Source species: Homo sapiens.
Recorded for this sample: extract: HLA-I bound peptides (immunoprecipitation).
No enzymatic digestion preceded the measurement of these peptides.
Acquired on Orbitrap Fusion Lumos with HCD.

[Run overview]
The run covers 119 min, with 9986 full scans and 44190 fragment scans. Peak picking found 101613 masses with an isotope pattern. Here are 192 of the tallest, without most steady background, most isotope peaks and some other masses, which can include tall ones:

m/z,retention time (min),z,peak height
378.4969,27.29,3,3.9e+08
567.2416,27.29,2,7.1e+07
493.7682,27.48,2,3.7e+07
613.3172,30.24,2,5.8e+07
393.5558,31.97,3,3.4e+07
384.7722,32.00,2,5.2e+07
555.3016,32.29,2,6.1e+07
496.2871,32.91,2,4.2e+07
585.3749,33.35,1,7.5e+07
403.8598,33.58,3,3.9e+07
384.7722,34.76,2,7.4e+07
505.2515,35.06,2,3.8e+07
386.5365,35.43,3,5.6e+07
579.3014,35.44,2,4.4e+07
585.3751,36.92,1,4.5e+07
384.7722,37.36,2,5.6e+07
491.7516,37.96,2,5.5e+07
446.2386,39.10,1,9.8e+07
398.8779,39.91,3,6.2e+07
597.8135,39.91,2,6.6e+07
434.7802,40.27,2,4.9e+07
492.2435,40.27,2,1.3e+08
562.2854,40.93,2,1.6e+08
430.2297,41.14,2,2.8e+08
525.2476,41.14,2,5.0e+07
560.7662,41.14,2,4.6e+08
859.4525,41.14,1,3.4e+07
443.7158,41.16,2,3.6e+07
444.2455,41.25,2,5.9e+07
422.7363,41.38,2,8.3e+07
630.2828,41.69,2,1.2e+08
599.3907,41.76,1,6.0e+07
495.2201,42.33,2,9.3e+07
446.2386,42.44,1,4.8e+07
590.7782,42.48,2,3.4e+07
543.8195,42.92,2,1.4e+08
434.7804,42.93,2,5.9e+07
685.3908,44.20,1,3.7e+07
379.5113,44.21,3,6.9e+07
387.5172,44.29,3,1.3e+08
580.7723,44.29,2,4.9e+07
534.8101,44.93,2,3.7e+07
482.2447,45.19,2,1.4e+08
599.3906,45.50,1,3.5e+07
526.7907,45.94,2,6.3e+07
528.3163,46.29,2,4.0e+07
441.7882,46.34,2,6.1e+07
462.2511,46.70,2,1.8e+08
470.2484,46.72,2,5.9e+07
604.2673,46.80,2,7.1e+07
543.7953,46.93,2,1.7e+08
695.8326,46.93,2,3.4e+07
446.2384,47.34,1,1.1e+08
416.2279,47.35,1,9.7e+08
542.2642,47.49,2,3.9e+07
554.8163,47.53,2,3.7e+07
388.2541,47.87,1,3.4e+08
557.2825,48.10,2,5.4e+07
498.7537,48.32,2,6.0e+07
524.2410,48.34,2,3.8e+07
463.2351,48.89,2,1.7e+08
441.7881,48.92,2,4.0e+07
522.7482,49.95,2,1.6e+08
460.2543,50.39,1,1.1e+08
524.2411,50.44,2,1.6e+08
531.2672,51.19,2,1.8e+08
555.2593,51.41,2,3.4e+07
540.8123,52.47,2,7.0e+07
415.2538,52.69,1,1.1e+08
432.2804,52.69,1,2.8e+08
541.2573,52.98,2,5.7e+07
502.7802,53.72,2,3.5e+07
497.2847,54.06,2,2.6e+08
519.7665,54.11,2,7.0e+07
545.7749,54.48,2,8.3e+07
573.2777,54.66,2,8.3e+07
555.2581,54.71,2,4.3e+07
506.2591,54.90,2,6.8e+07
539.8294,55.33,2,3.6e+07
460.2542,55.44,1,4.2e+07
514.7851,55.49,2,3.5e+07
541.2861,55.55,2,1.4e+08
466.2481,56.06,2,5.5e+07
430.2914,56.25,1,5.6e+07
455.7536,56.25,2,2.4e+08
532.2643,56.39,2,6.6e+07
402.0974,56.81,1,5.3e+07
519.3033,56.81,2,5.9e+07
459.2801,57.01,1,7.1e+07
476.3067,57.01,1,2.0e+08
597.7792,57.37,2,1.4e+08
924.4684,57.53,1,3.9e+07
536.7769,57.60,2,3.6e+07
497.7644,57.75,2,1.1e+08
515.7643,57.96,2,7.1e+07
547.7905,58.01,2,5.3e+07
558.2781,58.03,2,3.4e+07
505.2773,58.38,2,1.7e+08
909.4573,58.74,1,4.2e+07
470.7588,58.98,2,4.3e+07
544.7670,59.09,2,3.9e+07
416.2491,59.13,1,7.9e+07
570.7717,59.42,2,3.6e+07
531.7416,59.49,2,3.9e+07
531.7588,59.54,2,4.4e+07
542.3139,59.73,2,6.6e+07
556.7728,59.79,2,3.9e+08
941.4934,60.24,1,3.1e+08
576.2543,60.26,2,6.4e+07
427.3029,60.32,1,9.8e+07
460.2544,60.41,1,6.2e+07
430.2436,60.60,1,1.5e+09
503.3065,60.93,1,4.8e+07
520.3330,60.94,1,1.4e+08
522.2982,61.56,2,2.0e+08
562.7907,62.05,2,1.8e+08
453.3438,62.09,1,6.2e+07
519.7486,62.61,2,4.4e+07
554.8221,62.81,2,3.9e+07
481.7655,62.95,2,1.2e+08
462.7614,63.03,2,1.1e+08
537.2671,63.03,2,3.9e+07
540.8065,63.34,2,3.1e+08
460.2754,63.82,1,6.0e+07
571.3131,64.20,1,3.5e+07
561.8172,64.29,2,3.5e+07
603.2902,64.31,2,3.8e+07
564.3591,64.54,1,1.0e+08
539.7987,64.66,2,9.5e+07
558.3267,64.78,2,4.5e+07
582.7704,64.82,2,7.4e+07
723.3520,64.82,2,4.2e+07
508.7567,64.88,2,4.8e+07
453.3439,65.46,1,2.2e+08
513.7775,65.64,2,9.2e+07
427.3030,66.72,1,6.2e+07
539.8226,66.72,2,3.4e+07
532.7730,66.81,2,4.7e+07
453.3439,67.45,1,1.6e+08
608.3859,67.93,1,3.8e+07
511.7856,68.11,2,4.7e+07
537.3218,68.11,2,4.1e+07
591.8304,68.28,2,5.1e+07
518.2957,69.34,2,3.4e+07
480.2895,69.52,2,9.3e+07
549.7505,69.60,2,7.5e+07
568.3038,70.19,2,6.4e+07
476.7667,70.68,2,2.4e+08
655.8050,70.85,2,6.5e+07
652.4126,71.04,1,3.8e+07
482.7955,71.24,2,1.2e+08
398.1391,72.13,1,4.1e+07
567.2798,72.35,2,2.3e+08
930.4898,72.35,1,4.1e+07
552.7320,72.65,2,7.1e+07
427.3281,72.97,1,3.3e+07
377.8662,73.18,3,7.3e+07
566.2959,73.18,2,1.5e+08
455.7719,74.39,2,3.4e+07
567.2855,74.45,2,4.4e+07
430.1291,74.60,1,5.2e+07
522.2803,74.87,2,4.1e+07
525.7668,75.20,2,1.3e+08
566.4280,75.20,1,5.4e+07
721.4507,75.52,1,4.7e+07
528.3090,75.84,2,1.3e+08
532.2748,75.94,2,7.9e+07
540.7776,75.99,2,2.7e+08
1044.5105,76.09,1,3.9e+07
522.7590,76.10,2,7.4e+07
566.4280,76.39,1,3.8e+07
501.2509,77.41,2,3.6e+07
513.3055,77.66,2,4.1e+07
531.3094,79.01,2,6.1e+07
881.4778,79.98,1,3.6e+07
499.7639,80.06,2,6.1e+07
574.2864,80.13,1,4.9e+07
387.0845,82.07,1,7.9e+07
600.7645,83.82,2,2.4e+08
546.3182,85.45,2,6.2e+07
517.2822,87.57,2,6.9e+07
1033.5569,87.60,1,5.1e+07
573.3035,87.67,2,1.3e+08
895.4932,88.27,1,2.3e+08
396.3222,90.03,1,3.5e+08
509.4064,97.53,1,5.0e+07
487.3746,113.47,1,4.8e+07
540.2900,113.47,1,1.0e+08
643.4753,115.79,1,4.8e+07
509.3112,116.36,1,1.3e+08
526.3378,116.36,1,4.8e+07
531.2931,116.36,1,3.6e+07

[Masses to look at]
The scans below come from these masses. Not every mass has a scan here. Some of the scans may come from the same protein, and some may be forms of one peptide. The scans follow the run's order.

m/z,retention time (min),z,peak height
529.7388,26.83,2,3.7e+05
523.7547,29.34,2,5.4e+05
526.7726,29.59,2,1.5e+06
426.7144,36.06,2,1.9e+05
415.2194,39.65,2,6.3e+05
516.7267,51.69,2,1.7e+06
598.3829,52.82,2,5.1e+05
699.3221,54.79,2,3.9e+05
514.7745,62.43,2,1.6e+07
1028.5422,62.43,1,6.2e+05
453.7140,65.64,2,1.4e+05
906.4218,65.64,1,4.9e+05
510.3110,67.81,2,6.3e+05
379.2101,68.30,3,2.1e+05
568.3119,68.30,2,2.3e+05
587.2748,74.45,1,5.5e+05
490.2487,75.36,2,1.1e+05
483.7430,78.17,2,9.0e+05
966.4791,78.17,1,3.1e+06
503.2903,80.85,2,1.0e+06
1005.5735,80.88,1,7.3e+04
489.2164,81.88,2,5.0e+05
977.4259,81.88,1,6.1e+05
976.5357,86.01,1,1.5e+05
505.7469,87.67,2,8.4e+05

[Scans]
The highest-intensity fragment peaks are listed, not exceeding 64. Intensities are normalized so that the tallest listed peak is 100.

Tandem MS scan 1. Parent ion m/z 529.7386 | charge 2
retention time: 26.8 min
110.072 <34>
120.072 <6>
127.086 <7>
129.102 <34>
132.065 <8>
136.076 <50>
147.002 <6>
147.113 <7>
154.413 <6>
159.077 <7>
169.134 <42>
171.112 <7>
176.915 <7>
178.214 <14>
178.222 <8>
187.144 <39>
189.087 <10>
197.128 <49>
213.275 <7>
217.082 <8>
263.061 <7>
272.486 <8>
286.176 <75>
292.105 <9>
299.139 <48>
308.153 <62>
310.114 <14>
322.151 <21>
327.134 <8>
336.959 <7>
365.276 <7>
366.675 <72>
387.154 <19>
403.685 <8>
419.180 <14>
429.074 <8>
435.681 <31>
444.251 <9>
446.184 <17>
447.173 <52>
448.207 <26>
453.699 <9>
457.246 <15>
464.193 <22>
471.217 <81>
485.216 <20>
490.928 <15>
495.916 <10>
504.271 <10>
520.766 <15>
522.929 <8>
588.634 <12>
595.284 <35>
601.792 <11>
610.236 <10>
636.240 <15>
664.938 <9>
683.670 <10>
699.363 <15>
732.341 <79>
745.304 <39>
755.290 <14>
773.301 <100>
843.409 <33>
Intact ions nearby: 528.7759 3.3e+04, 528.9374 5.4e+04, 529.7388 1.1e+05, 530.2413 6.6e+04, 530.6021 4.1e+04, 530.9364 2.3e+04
Ranked matches: {"YYHGDHPVA": "almost certain"}
Source protein: Complement C4-A (C4A, P0C0L4) (or a close relative)
Peak annotations: 110.072 immonium H; 136.076 immonium Y; 169.134 internal-PV-CO; 171.112 y2-H2O; 197.128 internal-PV; 286.176 y3; 299.139 a2; 310.114 internal-HGD; 327.134 b2; 366.675 y7^2; 387.154 b6^2; 435.681 b7^2; 446.184 b3-H2O; 447.173 internal-HGDH; 448.207 y8^2; 464.193 b3; 485.216 b8^2; 595.284 y6; 636.240 b5; 732.341 y7; 745.304 a6; 755.290 b6-H2O; 773.301 b6

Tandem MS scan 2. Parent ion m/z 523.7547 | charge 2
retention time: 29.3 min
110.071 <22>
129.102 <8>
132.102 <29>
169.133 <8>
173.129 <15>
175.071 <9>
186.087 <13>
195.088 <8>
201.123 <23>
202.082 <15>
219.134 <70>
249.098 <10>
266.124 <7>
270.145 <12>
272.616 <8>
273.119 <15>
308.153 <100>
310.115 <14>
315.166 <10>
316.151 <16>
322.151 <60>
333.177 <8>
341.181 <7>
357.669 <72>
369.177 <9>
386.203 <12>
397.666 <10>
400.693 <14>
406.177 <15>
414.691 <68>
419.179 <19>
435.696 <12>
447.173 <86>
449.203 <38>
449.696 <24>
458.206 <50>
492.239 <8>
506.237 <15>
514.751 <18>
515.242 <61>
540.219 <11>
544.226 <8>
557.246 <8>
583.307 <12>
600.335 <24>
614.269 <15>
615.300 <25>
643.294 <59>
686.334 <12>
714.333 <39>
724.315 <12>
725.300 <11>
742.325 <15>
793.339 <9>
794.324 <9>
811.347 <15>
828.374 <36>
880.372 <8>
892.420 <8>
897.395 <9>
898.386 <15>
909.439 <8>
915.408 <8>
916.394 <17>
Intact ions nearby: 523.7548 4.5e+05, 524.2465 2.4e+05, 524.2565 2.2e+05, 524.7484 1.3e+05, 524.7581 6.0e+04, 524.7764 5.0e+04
Ranked matches: {"HGDHPVANSL": "almost certain"}
Source protein: Complement C4-A (C4A, P0C0L4) (or a close relative)
Peak annotations: 110.071 immonium H; 132.102 y1; 186.087 internal-AN; 195.088 b2; 201.123 y2-H2O; 202.082 internal-NS; 219.134 y2; 272.616 b5^2; 273.119 internal-ANS; 310.115 b3; 315.166 y3-H2O; 316.151 y3-NH3; 322.151 b6^2; 333.177 y3; 357.669 b7^2; 386.203 y4-H2O; 406.177 b8-NH3^2; 414.691 b8^2; 419.179 a4; 447.173 b4; 449.203 b9-H2O^2; 449.696 b9-NH3^2; 458.206 b9^2; 514.751 prec-H2O^2; 515.242 prec-NH3^2; 544.226 b5; 583.307 y6-NH3; 600.335 y6; 615.300 a6; 643.294 b6; 686.334 a7; 714.333 b7; 811.347 b8-NH3; 828.374 b8; 892.420 y9-NH3; 897.395 b9-H2O; 898.386 b9-NH3; 909.439 y9; 915.408 b9

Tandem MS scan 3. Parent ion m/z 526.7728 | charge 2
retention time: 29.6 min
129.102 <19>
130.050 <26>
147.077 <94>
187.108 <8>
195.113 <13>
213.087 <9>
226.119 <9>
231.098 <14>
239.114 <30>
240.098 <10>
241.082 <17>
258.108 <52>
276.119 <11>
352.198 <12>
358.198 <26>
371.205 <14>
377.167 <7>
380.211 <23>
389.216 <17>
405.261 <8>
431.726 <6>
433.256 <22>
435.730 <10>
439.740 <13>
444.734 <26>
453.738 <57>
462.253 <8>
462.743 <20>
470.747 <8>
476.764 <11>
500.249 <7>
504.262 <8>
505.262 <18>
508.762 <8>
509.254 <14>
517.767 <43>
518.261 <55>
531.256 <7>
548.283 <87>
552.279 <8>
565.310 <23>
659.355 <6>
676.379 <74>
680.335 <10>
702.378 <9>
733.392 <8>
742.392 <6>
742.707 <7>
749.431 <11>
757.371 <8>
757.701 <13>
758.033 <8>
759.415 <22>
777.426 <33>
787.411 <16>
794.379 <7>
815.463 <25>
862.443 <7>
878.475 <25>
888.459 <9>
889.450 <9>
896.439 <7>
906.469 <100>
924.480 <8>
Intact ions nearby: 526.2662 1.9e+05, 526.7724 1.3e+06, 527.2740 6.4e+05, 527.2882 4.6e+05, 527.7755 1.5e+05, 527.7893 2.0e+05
Ranked matches: {"RYLDKTEQ": "almost certain"}
Source protein: Complement C4-A (C4A, P0C0L4) (or a close relative)
Peak annotations: 130.050 y1-NH3; 147.077 y1; 213.087 internal-TE-H2O; 231.098 internal-TE; 258.108 y2-H2O; 276.119 y2; 377.167 y3; 380.211 b6-H2O^2; 389.216 b6^2; 405.261 a3; 433.256 b3; 444.734 b7-H2O^2; 453.738 b7^2; 505.262 y4; 517.767 prec-H2O^2; 518.261 prec-NH3^2; 531.256 b4-NH3; 548.283 b4; 659.355 b5-NH3; 676.379 b5; 749.431 a6; 759.415 b6-H2O; 777.426 b6; 878.475 a7; 888.459 b7-H2O; 889.450 b7-NH3; 896.439 y7; 906.469 b7

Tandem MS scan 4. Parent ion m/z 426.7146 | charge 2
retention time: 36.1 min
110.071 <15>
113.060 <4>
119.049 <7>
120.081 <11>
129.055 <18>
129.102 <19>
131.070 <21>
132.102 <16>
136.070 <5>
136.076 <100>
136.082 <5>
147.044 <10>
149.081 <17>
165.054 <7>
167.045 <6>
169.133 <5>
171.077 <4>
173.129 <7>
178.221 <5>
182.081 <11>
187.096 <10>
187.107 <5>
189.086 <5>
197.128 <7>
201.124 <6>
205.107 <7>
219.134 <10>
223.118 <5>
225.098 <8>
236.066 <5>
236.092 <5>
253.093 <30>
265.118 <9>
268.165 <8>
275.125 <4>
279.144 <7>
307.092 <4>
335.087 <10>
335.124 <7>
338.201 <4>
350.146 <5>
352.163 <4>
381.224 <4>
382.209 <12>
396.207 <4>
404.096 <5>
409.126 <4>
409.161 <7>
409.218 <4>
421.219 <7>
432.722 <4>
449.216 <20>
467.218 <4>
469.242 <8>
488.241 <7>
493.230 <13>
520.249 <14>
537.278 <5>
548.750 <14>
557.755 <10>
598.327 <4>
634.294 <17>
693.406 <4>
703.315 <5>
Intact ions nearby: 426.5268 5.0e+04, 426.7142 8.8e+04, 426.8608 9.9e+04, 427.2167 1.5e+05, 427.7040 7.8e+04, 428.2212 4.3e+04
Compared with scan 2, the neutral mass is about 194.08 Da lighter. Shared peaks include that scan's y1 and y2. Moved by the same mass: that scan's b4 to 253.093 (b2 here), b5 to 350.146 (b3 here), b6 to 449.216 (b4 here), b7 to 520.249 (b5 here), b8 to 634.294 (b6 here).
Ranked matches: {"DHPVANSL": "almost certain"}
Source protein: Complement C4-A (C4A, P0C0L4) (or a close relative)
Peak annotations: 110.071 immonium H; 132.102 y1; 201.124 y2-H2O; 219.134 y2; 225.098 a2; 253.093 b2; 268.165 internal-PVA; 350.146 b3; 352.163 b7-H2O^2; 382.209 internal-PVAN; 421.219 a4; 449.216 b4; 469.242 internal-PVANS; 520.249 b5; 634.294 b6; 703.315 b7-H2O

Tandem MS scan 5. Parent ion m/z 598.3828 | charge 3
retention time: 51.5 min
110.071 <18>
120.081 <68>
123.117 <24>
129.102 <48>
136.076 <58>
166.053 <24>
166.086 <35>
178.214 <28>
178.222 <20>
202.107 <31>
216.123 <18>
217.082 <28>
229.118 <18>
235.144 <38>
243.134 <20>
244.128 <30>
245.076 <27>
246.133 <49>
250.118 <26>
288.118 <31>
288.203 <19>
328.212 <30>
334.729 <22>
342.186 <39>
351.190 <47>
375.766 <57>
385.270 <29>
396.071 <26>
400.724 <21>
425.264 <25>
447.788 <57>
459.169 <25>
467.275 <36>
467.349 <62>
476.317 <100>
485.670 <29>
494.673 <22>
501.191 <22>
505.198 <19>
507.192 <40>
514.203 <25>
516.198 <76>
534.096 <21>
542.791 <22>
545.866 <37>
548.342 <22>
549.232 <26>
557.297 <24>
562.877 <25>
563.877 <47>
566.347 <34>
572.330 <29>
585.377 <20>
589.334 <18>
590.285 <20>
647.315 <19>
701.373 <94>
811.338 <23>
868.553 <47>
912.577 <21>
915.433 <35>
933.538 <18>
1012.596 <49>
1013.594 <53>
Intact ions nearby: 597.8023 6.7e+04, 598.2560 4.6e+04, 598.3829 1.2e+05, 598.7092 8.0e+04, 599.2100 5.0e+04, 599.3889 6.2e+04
Ranked matches: none found

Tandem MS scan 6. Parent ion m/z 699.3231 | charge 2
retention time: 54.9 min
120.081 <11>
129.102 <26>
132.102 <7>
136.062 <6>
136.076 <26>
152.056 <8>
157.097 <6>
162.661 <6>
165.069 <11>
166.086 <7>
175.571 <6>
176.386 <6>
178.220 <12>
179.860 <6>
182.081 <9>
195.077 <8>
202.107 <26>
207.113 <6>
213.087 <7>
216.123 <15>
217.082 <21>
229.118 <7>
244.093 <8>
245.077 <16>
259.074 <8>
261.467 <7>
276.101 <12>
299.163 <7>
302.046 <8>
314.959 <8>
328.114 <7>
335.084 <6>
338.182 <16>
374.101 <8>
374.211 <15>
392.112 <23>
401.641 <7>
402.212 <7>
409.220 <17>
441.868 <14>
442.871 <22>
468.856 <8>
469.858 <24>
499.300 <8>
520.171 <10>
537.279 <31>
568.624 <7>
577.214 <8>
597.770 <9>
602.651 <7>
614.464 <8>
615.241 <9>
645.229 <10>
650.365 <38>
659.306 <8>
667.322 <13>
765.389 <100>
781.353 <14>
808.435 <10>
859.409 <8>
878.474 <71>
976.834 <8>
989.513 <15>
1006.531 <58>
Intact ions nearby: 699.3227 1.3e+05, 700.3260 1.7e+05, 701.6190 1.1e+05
Ranked matches: {"DEM(ox)QLDIQARY": "almost certain"}
Source protein: Complement C4-A (C4A, P0C0L4) (or a close relative)
Peak annotations: 136.076 immonium Y; 182.081 y1; 217.082 a2; 229.118 internal-LD; 245.077 b2; 276.101 internal-M(ox)Q; 328.114 b3-CH4SO; 338.182 y2; 374.101 b3-H2O; 392.112 b3; 409.220 y3; 520.171 b4; 537.279 y4; 615.241 b5-H2O; 650.365 y5; 667.322 prec-CH4SO^2; 765.389 y6; 878.474 y7; 989.513 y8-NH3; 1006.531 y8

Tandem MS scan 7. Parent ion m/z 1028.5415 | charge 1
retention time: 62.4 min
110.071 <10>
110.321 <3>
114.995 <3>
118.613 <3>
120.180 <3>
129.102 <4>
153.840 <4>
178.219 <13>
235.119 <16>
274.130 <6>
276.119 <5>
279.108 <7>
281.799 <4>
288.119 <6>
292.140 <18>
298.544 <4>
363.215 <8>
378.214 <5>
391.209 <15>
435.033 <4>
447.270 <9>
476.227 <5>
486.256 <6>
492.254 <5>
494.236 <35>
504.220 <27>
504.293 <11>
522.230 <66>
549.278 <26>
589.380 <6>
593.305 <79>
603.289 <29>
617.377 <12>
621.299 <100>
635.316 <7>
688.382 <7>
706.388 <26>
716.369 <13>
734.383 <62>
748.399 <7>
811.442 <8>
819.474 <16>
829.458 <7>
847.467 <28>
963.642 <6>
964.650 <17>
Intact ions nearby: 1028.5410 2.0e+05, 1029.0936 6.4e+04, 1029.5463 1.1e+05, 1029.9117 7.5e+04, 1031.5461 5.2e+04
Ranked matches: {"TEGPHVLLY": "almost certain"}
Source protein: Complement C4-A (C4A, P0C0L4) (or a close relative)
Peak annotations: 110.071 immonium H; 235.119 internal-PH; 288.119 b3; 292.140 internal-GPH; 391.209 internal-GPHV; 447.270 internal-PHVL; 494.236 a5; 504.220 b5-H2O; 522.230 b5; 593.305 a6; 603.289 b6-H2O; 621.299 b6; 706.388 a7; 716.369 b7-H2O; 734.383 b7; 819.474 a8; 829.458 b8-H2O; 847.467 b8

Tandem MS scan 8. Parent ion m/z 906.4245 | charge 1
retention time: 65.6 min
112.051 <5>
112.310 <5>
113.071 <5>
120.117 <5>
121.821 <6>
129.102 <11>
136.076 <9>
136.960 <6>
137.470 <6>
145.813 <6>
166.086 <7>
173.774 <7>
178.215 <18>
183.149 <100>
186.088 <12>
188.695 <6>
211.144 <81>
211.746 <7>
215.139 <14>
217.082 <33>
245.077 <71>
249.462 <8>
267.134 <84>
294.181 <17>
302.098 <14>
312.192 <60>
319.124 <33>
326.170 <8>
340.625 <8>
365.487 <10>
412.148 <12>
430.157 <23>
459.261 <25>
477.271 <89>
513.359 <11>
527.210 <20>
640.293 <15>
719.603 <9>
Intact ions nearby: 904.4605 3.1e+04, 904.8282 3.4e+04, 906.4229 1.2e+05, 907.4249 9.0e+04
Ranked matches: {"DEGQPITF": "almost certain"}
Source protein: CNK3/IPCEF1 fusion protein (CNK3/IPCEF1, G9CGD6) (or a close relative)
Peak annotations: 166.086 y1; 183.149 internal-PI-CO; 186.088 internal-GQ; 211.144 internal-PI; 215.139 internal-IT; 217.082 a2; 245.077 b2; 267.134 y2; 294.181 internal-PIT-H2O; 302.098 b3; 312.192 internal-PIT; 412.148 b4-H2O; 430.157 b4; 459.261 y4-H2O; 477.271 y4; 527.210 b5; 640.293 b6

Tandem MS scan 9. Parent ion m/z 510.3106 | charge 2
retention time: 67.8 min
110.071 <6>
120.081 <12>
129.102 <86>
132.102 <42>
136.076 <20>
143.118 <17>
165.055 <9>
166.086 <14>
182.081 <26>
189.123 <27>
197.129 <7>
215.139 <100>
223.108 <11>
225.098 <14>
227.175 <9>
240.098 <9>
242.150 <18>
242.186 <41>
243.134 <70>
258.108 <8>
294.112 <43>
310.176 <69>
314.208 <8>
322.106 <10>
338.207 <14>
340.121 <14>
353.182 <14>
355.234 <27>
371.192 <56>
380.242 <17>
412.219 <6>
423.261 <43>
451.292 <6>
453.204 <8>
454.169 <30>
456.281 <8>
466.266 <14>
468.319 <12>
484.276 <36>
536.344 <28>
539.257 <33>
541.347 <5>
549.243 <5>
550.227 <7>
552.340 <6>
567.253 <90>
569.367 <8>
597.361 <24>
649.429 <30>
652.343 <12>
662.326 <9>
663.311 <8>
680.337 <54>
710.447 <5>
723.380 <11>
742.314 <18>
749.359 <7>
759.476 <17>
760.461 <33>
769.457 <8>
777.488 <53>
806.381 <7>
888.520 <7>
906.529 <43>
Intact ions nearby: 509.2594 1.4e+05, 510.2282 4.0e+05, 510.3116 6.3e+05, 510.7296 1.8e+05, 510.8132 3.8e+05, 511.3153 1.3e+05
Ranked matches: {"LEQLILKY": "about even", "LEQLLIKY": "less likely"}
Source protein: 60S ribosomal export protein NMD3 (NMD3, Q96D46) (or a close relative)
Peak annotations under the best match: 136.076 immonium Y; 182.081 y1; 215.139 a2; 227.175 internal-LI; 240.098 internal-EQ-H2O; 242.150 internal-QL; 242.186 internal-LK; 243.134 b2; 258.108 internal-EQ; 310.176 y2; 353.182 b3-H2O; 355.234 internal-QLI; 371.192 b3; 423.261 y3; 456.281 a4; 466.266 b4-H2O; 468.319 internal-QLIL; 484.276 b4; 536.344 y4; 569.367 a5; 597.361 b5; 649.429 y5; 710.447 b6; 760.461 y6-NH3; 777.488 y6; 888.520 y7-H2O; 906.529 y7

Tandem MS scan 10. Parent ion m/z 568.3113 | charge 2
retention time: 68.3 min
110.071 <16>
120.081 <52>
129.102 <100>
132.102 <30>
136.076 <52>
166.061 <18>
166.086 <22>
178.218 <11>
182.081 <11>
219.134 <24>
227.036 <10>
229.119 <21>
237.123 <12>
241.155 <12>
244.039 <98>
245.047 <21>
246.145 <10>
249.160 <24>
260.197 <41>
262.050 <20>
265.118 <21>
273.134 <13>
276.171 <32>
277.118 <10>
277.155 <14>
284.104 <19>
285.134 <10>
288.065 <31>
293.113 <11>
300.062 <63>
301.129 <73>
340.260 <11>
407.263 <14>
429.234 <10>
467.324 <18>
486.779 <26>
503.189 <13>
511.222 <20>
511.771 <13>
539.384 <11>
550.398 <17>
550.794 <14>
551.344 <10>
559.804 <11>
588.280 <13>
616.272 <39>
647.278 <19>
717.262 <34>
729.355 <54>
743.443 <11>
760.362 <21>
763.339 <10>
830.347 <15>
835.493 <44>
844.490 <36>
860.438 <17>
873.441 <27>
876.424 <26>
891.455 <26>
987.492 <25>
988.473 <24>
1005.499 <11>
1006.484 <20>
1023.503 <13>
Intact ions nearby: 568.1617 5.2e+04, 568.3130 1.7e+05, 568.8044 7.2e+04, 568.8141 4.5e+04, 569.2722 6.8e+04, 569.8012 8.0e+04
Ranked matches: {"YHSDIIFKL": "almost certain"}
Source protein: Cytochrome P450 4X1 (CYP4X1, Q8N118)
Peak annotations: 110.071 immonium H; 120.081 immonium F; 132.102 y1; 136.076 immonium Y; 260.197 y2; 273.134 a2; 301.129 b2; 407.263 y3; 429.234 internal-SDII; 486.779 y8^2; 503.189 b4; 588.280 a5; 616.272 b5; 729.355 b6; 835.493 y7; 876.424 b7; 987.492 b8-NH3

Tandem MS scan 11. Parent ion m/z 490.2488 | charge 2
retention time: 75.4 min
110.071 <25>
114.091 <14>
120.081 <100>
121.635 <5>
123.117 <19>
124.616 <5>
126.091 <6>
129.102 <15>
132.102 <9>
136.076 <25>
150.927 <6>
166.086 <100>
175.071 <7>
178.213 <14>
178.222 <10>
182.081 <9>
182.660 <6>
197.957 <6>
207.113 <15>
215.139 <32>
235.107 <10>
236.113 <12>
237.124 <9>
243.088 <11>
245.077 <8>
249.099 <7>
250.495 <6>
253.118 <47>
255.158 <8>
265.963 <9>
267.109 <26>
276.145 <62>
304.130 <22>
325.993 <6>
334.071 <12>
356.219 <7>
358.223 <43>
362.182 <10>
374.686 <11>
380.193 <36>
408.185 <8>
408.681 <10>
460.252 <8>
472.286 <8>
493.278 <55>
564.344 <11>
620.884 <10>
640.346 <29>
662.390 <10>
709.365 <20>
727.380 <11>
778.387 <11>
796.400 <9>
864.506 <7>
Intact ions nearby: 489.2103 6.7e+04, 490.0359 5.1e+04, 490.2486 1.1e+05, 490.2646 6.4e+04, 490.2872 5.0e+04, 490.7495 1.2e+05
Ranked matches: {"HELIFSSF": "almost certain"}
Source protein: E3 ubiquitin-protein ligase UBR1 (UBR1, Q8IWV7)
Peak annotations: 110.071 immonium H; 120.081 immonium F; 166.086 y1; 175.071 internal-SS; 235.107 y2-H2O; 249.099 b2-H2O; 253.118 y2; 267.109 b2; 356.219 internal-ELI; 362.182 b3-H2O; 380.193 b3; 493.278 b4; 640.346 b5; 709.365 b6-H2O; 727.380 b6; 796.400 b7-H2O

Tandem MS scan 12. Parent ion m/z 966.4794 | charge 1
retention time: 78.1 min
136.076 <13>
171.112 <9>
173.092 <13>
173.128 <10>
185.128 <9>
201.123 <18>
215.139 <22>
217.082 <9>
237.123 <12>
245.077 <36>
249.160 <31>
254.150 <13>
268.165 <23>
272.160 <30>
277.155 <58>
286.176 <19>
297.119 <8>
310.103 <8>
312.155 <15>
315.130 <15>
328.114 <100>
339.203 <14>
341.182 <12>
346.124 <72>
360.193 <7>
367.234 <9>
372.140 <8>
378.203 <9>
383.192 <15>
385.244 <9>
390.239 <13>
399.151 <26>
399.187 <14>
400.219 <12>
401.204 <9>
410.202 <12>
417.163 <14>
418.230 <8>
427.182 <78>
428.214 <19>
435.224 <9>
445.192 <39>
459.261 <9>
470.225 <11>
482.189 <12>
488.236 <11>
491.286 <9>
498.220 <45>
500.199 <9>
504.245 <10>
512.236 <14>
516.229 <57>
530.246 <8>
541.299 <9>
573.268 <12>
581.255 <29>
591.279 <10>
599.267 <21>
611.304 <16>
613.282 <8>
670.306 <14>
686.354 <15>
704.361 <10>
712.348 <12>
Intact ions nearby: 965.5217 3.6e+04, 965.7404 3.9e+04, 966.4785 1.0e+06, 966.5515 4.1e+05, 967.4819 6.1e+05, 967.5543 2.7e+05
Ranked matches: {"DETVALTAF": "highly likely"}
Source protein: Complement C4-A (C4A, P0C0L4) (or a close relative)
Peak annotations: 217.082 a2; 237.123 y2; 245.077 b2; 254.150 internal-TVA-H2O; 268.165 internal-ALT-H2O; 272.160 internal-TVA; 286.176 internal-ALT; 346.124 b3; 385.244 internal-TVAL; 401.204 internal-ETVA; 427.182 b4-H2O; 445.192 b4; 488.236 a5; 498.220 b5-H2O; 516.229 b5; 611.304 b6-H2O; 712.348 b7-H2O

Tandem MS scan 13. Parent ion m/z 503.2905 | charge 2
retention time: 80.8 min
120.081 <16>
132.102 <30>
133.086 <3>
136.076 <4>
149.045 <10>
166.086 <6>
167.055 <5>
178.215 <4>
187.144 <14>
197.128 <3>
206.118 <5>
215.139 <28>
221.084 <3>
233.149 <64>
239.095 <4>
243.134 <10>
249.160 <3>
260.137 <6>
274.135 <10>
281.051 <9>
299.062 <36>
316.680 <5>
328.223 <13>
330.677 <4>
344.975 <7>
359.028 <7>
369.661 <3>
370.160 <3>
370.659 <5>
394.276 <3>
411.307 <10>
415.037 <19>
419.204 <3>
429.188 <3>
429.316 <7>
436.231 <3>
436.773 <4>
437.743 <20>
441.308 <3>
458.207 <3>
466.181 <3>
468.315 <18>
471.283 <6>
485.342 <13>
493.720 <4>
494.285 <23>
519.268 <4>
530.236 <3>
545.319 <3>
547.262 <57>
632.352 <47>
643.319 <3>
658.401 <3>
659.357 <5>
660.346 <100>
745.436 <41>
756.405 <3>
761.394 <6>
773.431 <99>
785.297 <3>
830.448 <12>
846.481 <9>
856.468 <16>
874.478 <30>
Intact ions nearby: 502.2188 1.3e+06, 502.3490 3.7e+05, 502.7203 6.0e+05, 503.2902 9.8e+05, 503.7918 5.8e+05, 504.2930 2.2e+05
Ranked matches: {"DRFQILTL": "almost certain"}
Source protein: Complement C4-A (C4A, P0C0L4) (or a close relative)
Peak annotations: 120.081 immonium F; 132.102 y1; 215.139 y2-H2O; 233.149 y2; 274.135 b4^2; 328.223 y3-H2O; 330.677 b5^2; 419.204 b3; 436.773 y7-H2O^2; 437.743 b7^2; 441.308 y4-H2O; 494.285 prec-H2O^2; 519.268 a4; 530.236 b4-NH3; 545.319 internal-RFQI; 547.262 b4; 632.352 a5; 643.319 b5-NH3; 660.346 b5; 745.436 a6; 756.405 b6-NH3; 773.431 b6; 846.481 a7; 856.468 b7-H2O; 874.478 b7

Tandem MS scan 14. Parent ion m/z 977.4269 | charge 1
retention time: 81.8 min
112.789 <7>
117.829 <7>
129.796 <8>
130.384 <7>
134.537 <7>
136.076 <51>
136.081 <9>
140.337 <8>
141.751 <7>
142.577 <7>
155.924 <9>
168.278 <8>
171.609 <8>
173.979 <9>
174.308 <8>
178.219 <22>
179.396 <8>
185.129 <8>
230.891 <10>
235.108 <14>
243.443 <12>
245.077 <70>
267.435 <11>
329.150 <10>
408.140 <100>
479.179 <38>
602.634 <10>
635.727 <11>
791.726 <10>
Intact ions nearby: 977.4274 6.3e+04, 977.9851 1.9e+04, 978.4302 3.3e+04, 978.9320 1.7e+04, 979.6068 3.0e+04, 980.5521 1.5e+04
Ranked matches: {"DEYAIGYF": "almost certain"}
Source protein: Histone acetyltransferase KAT2A (KAT2A, Q92830) (or a close relative)
Peak annotations: 136.076 immonium Y; 185.129 internal-AI; 235.108 internal-YA; 245.077 b2; 329.150 y2; 408.140 b3; 479.179 b4

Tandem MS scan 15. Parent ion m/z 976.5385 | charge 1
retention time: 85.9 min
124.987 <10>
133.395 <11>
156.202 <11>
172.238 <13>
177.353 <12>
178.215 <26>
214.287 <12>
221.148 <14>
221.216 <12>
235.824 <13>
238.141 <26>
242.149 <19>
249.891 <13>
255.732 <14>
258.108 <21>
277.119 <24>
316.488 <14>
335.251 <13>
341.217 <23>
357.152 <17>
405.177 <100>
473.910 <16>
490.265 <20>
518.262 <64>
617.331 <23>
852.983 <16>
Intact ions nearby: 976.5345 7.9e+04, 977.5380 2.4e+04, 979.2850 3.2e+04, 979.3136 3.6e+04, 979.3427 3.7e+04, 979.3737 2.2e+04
Ranked matches: {"FEQLVVEL": "highly likely"}
Source protein: Bromodomain adjacent to zinc finger domain protein 1A (BAZ1A, Q9NRL2)
Peak annotations: 277.119 b2; 341.217 internal-QLV; 405.177 b3; 490.265 a4; 518.262 b4; 617.331 b5

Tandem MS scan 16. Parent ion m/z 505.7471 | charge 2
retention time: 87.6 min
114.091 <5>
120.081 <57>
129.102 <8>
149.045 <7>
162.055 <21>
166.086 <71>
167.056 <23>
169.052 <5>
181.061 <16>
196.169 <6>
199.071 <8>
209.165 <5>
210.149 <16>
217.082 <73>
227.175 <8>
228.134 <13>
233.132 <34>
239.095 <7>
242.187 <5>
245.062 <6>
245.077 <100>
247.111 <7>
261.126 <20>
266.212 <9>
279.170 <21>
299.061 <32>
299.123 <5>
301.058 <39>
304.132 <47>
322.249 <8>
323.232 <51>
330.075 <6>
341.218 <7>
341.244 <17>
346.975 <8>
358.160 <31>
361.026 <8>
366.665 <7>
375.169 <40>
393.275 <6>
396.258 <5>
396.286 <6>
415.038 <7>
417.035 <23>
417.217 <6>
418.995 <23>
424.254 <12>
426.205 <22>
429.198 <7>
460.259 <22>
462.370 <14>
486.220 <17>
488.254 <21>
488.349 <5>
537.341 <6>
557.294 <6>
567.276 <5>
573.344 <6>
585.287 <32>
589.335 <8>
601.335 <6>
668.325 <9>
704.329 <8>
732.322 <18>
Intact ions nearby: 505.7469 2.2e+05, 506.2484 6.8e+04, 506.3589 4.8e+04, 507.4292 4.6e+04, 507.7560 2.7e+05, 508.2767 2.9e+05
Ranked matches: {"DELAGVM(ox)IF": "almost certain"}
Source protein: Sorting nexin-9 (SNX9, Q9Y5X1)
Peak annotations: 120.081 immonium F; 166.086 y1; 217.082 a2; 228.134 internal-AGV; 245.077 b2; 279.170 y2; 304.132 internal-GVM(ox); 341.218 internal-LAGV; 358.160 b3; 375.169 internal-AGVM(ox); 417.217 internal-GVM(ox)I; 426.205 y3; 429.198 b4; 486.220 b5; 557.294 a6; 567.276 b6-H2O; 585.287 b6; 589.335 y6-CH4SO; 668.325 b7-CH4SO; 704.329 a7; 732.322 b7

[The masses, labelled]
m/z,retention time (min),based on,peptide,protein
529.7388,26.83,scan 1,YYHGDHPVA,C4A (or a close relative)
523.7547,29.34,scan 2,HGDHPVANSL,C4A (or a close relative)
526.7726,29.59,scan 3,RYLDKTEQ,C4A (or a close relative)
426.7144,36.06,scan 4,DHPVANSL,C4A (or a close relative)
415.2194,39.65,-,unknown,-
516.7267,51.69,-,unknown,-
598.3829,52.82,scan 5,unknown,-
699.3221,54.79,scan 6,DEM(ox)QLDIQARY,C4A (or a close relative)
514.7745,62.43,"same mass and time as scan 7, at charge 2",TEGPHVLLY,C4A (or a close relative)
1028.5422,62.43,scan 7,TEGPHVLLY,C4A (or a close relative)
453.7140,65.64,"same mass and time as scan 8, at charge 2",DEGQPITF,CNK3/IPCEF1 (or a close relative)
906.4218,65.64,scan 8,DEGQPITF,CNK3/IPCEF1 (or a close relative)
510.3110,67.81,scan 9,LEQLILKY (I or L uncertain),NMD3 (or a close relative)
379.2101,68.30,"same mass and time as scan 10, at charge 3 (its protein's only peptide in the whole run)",YHSDIIFKL,CYP4X1 (rests on one peptide)
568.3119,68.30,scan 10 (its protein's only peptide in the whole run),YHSDIIFKL,CYP4X1 (rests on one peptide)
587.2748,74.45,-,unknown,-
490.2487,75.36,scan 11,HELIFSSF,UBR1
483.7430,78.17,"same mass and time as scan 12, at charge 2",DETVALTAF,C4A (or a close relative)
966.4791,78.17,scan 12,DETVALTAF,C4A (or a close relative)
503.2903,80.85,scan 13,DRFQILTL,C4A (or a close relative)
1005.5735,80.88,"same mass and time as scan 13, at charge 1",DRFQILTL,C4A (or a close relative)
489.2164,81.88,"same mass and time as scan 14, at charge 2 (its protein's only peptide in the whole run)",DEYAIGYF,KAT2A (or a close relative) (rests on one peptide)
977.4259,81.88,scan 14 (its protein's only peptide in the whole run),DEYAIGYF,KAT2A (or a close relative) (rests on one peptide)
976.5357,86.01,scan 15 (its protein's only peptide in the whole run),FEQLVVEL,BAZ1A (rests on one peptide)
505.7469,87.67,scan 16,DELAGVM(ox)IF,SNX9

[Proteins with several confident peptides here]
- Scans 1, 2, 3, 4, 6, 7, 12 and 13: 8 peptides of Complement C4-A (C4A, P0C0L4). These scans cover residues 260-270, 547-558, 790-797, 1026-1033, 1136-1144 and 1517-1525 of its 1744 residues. Each could also come from a close relative.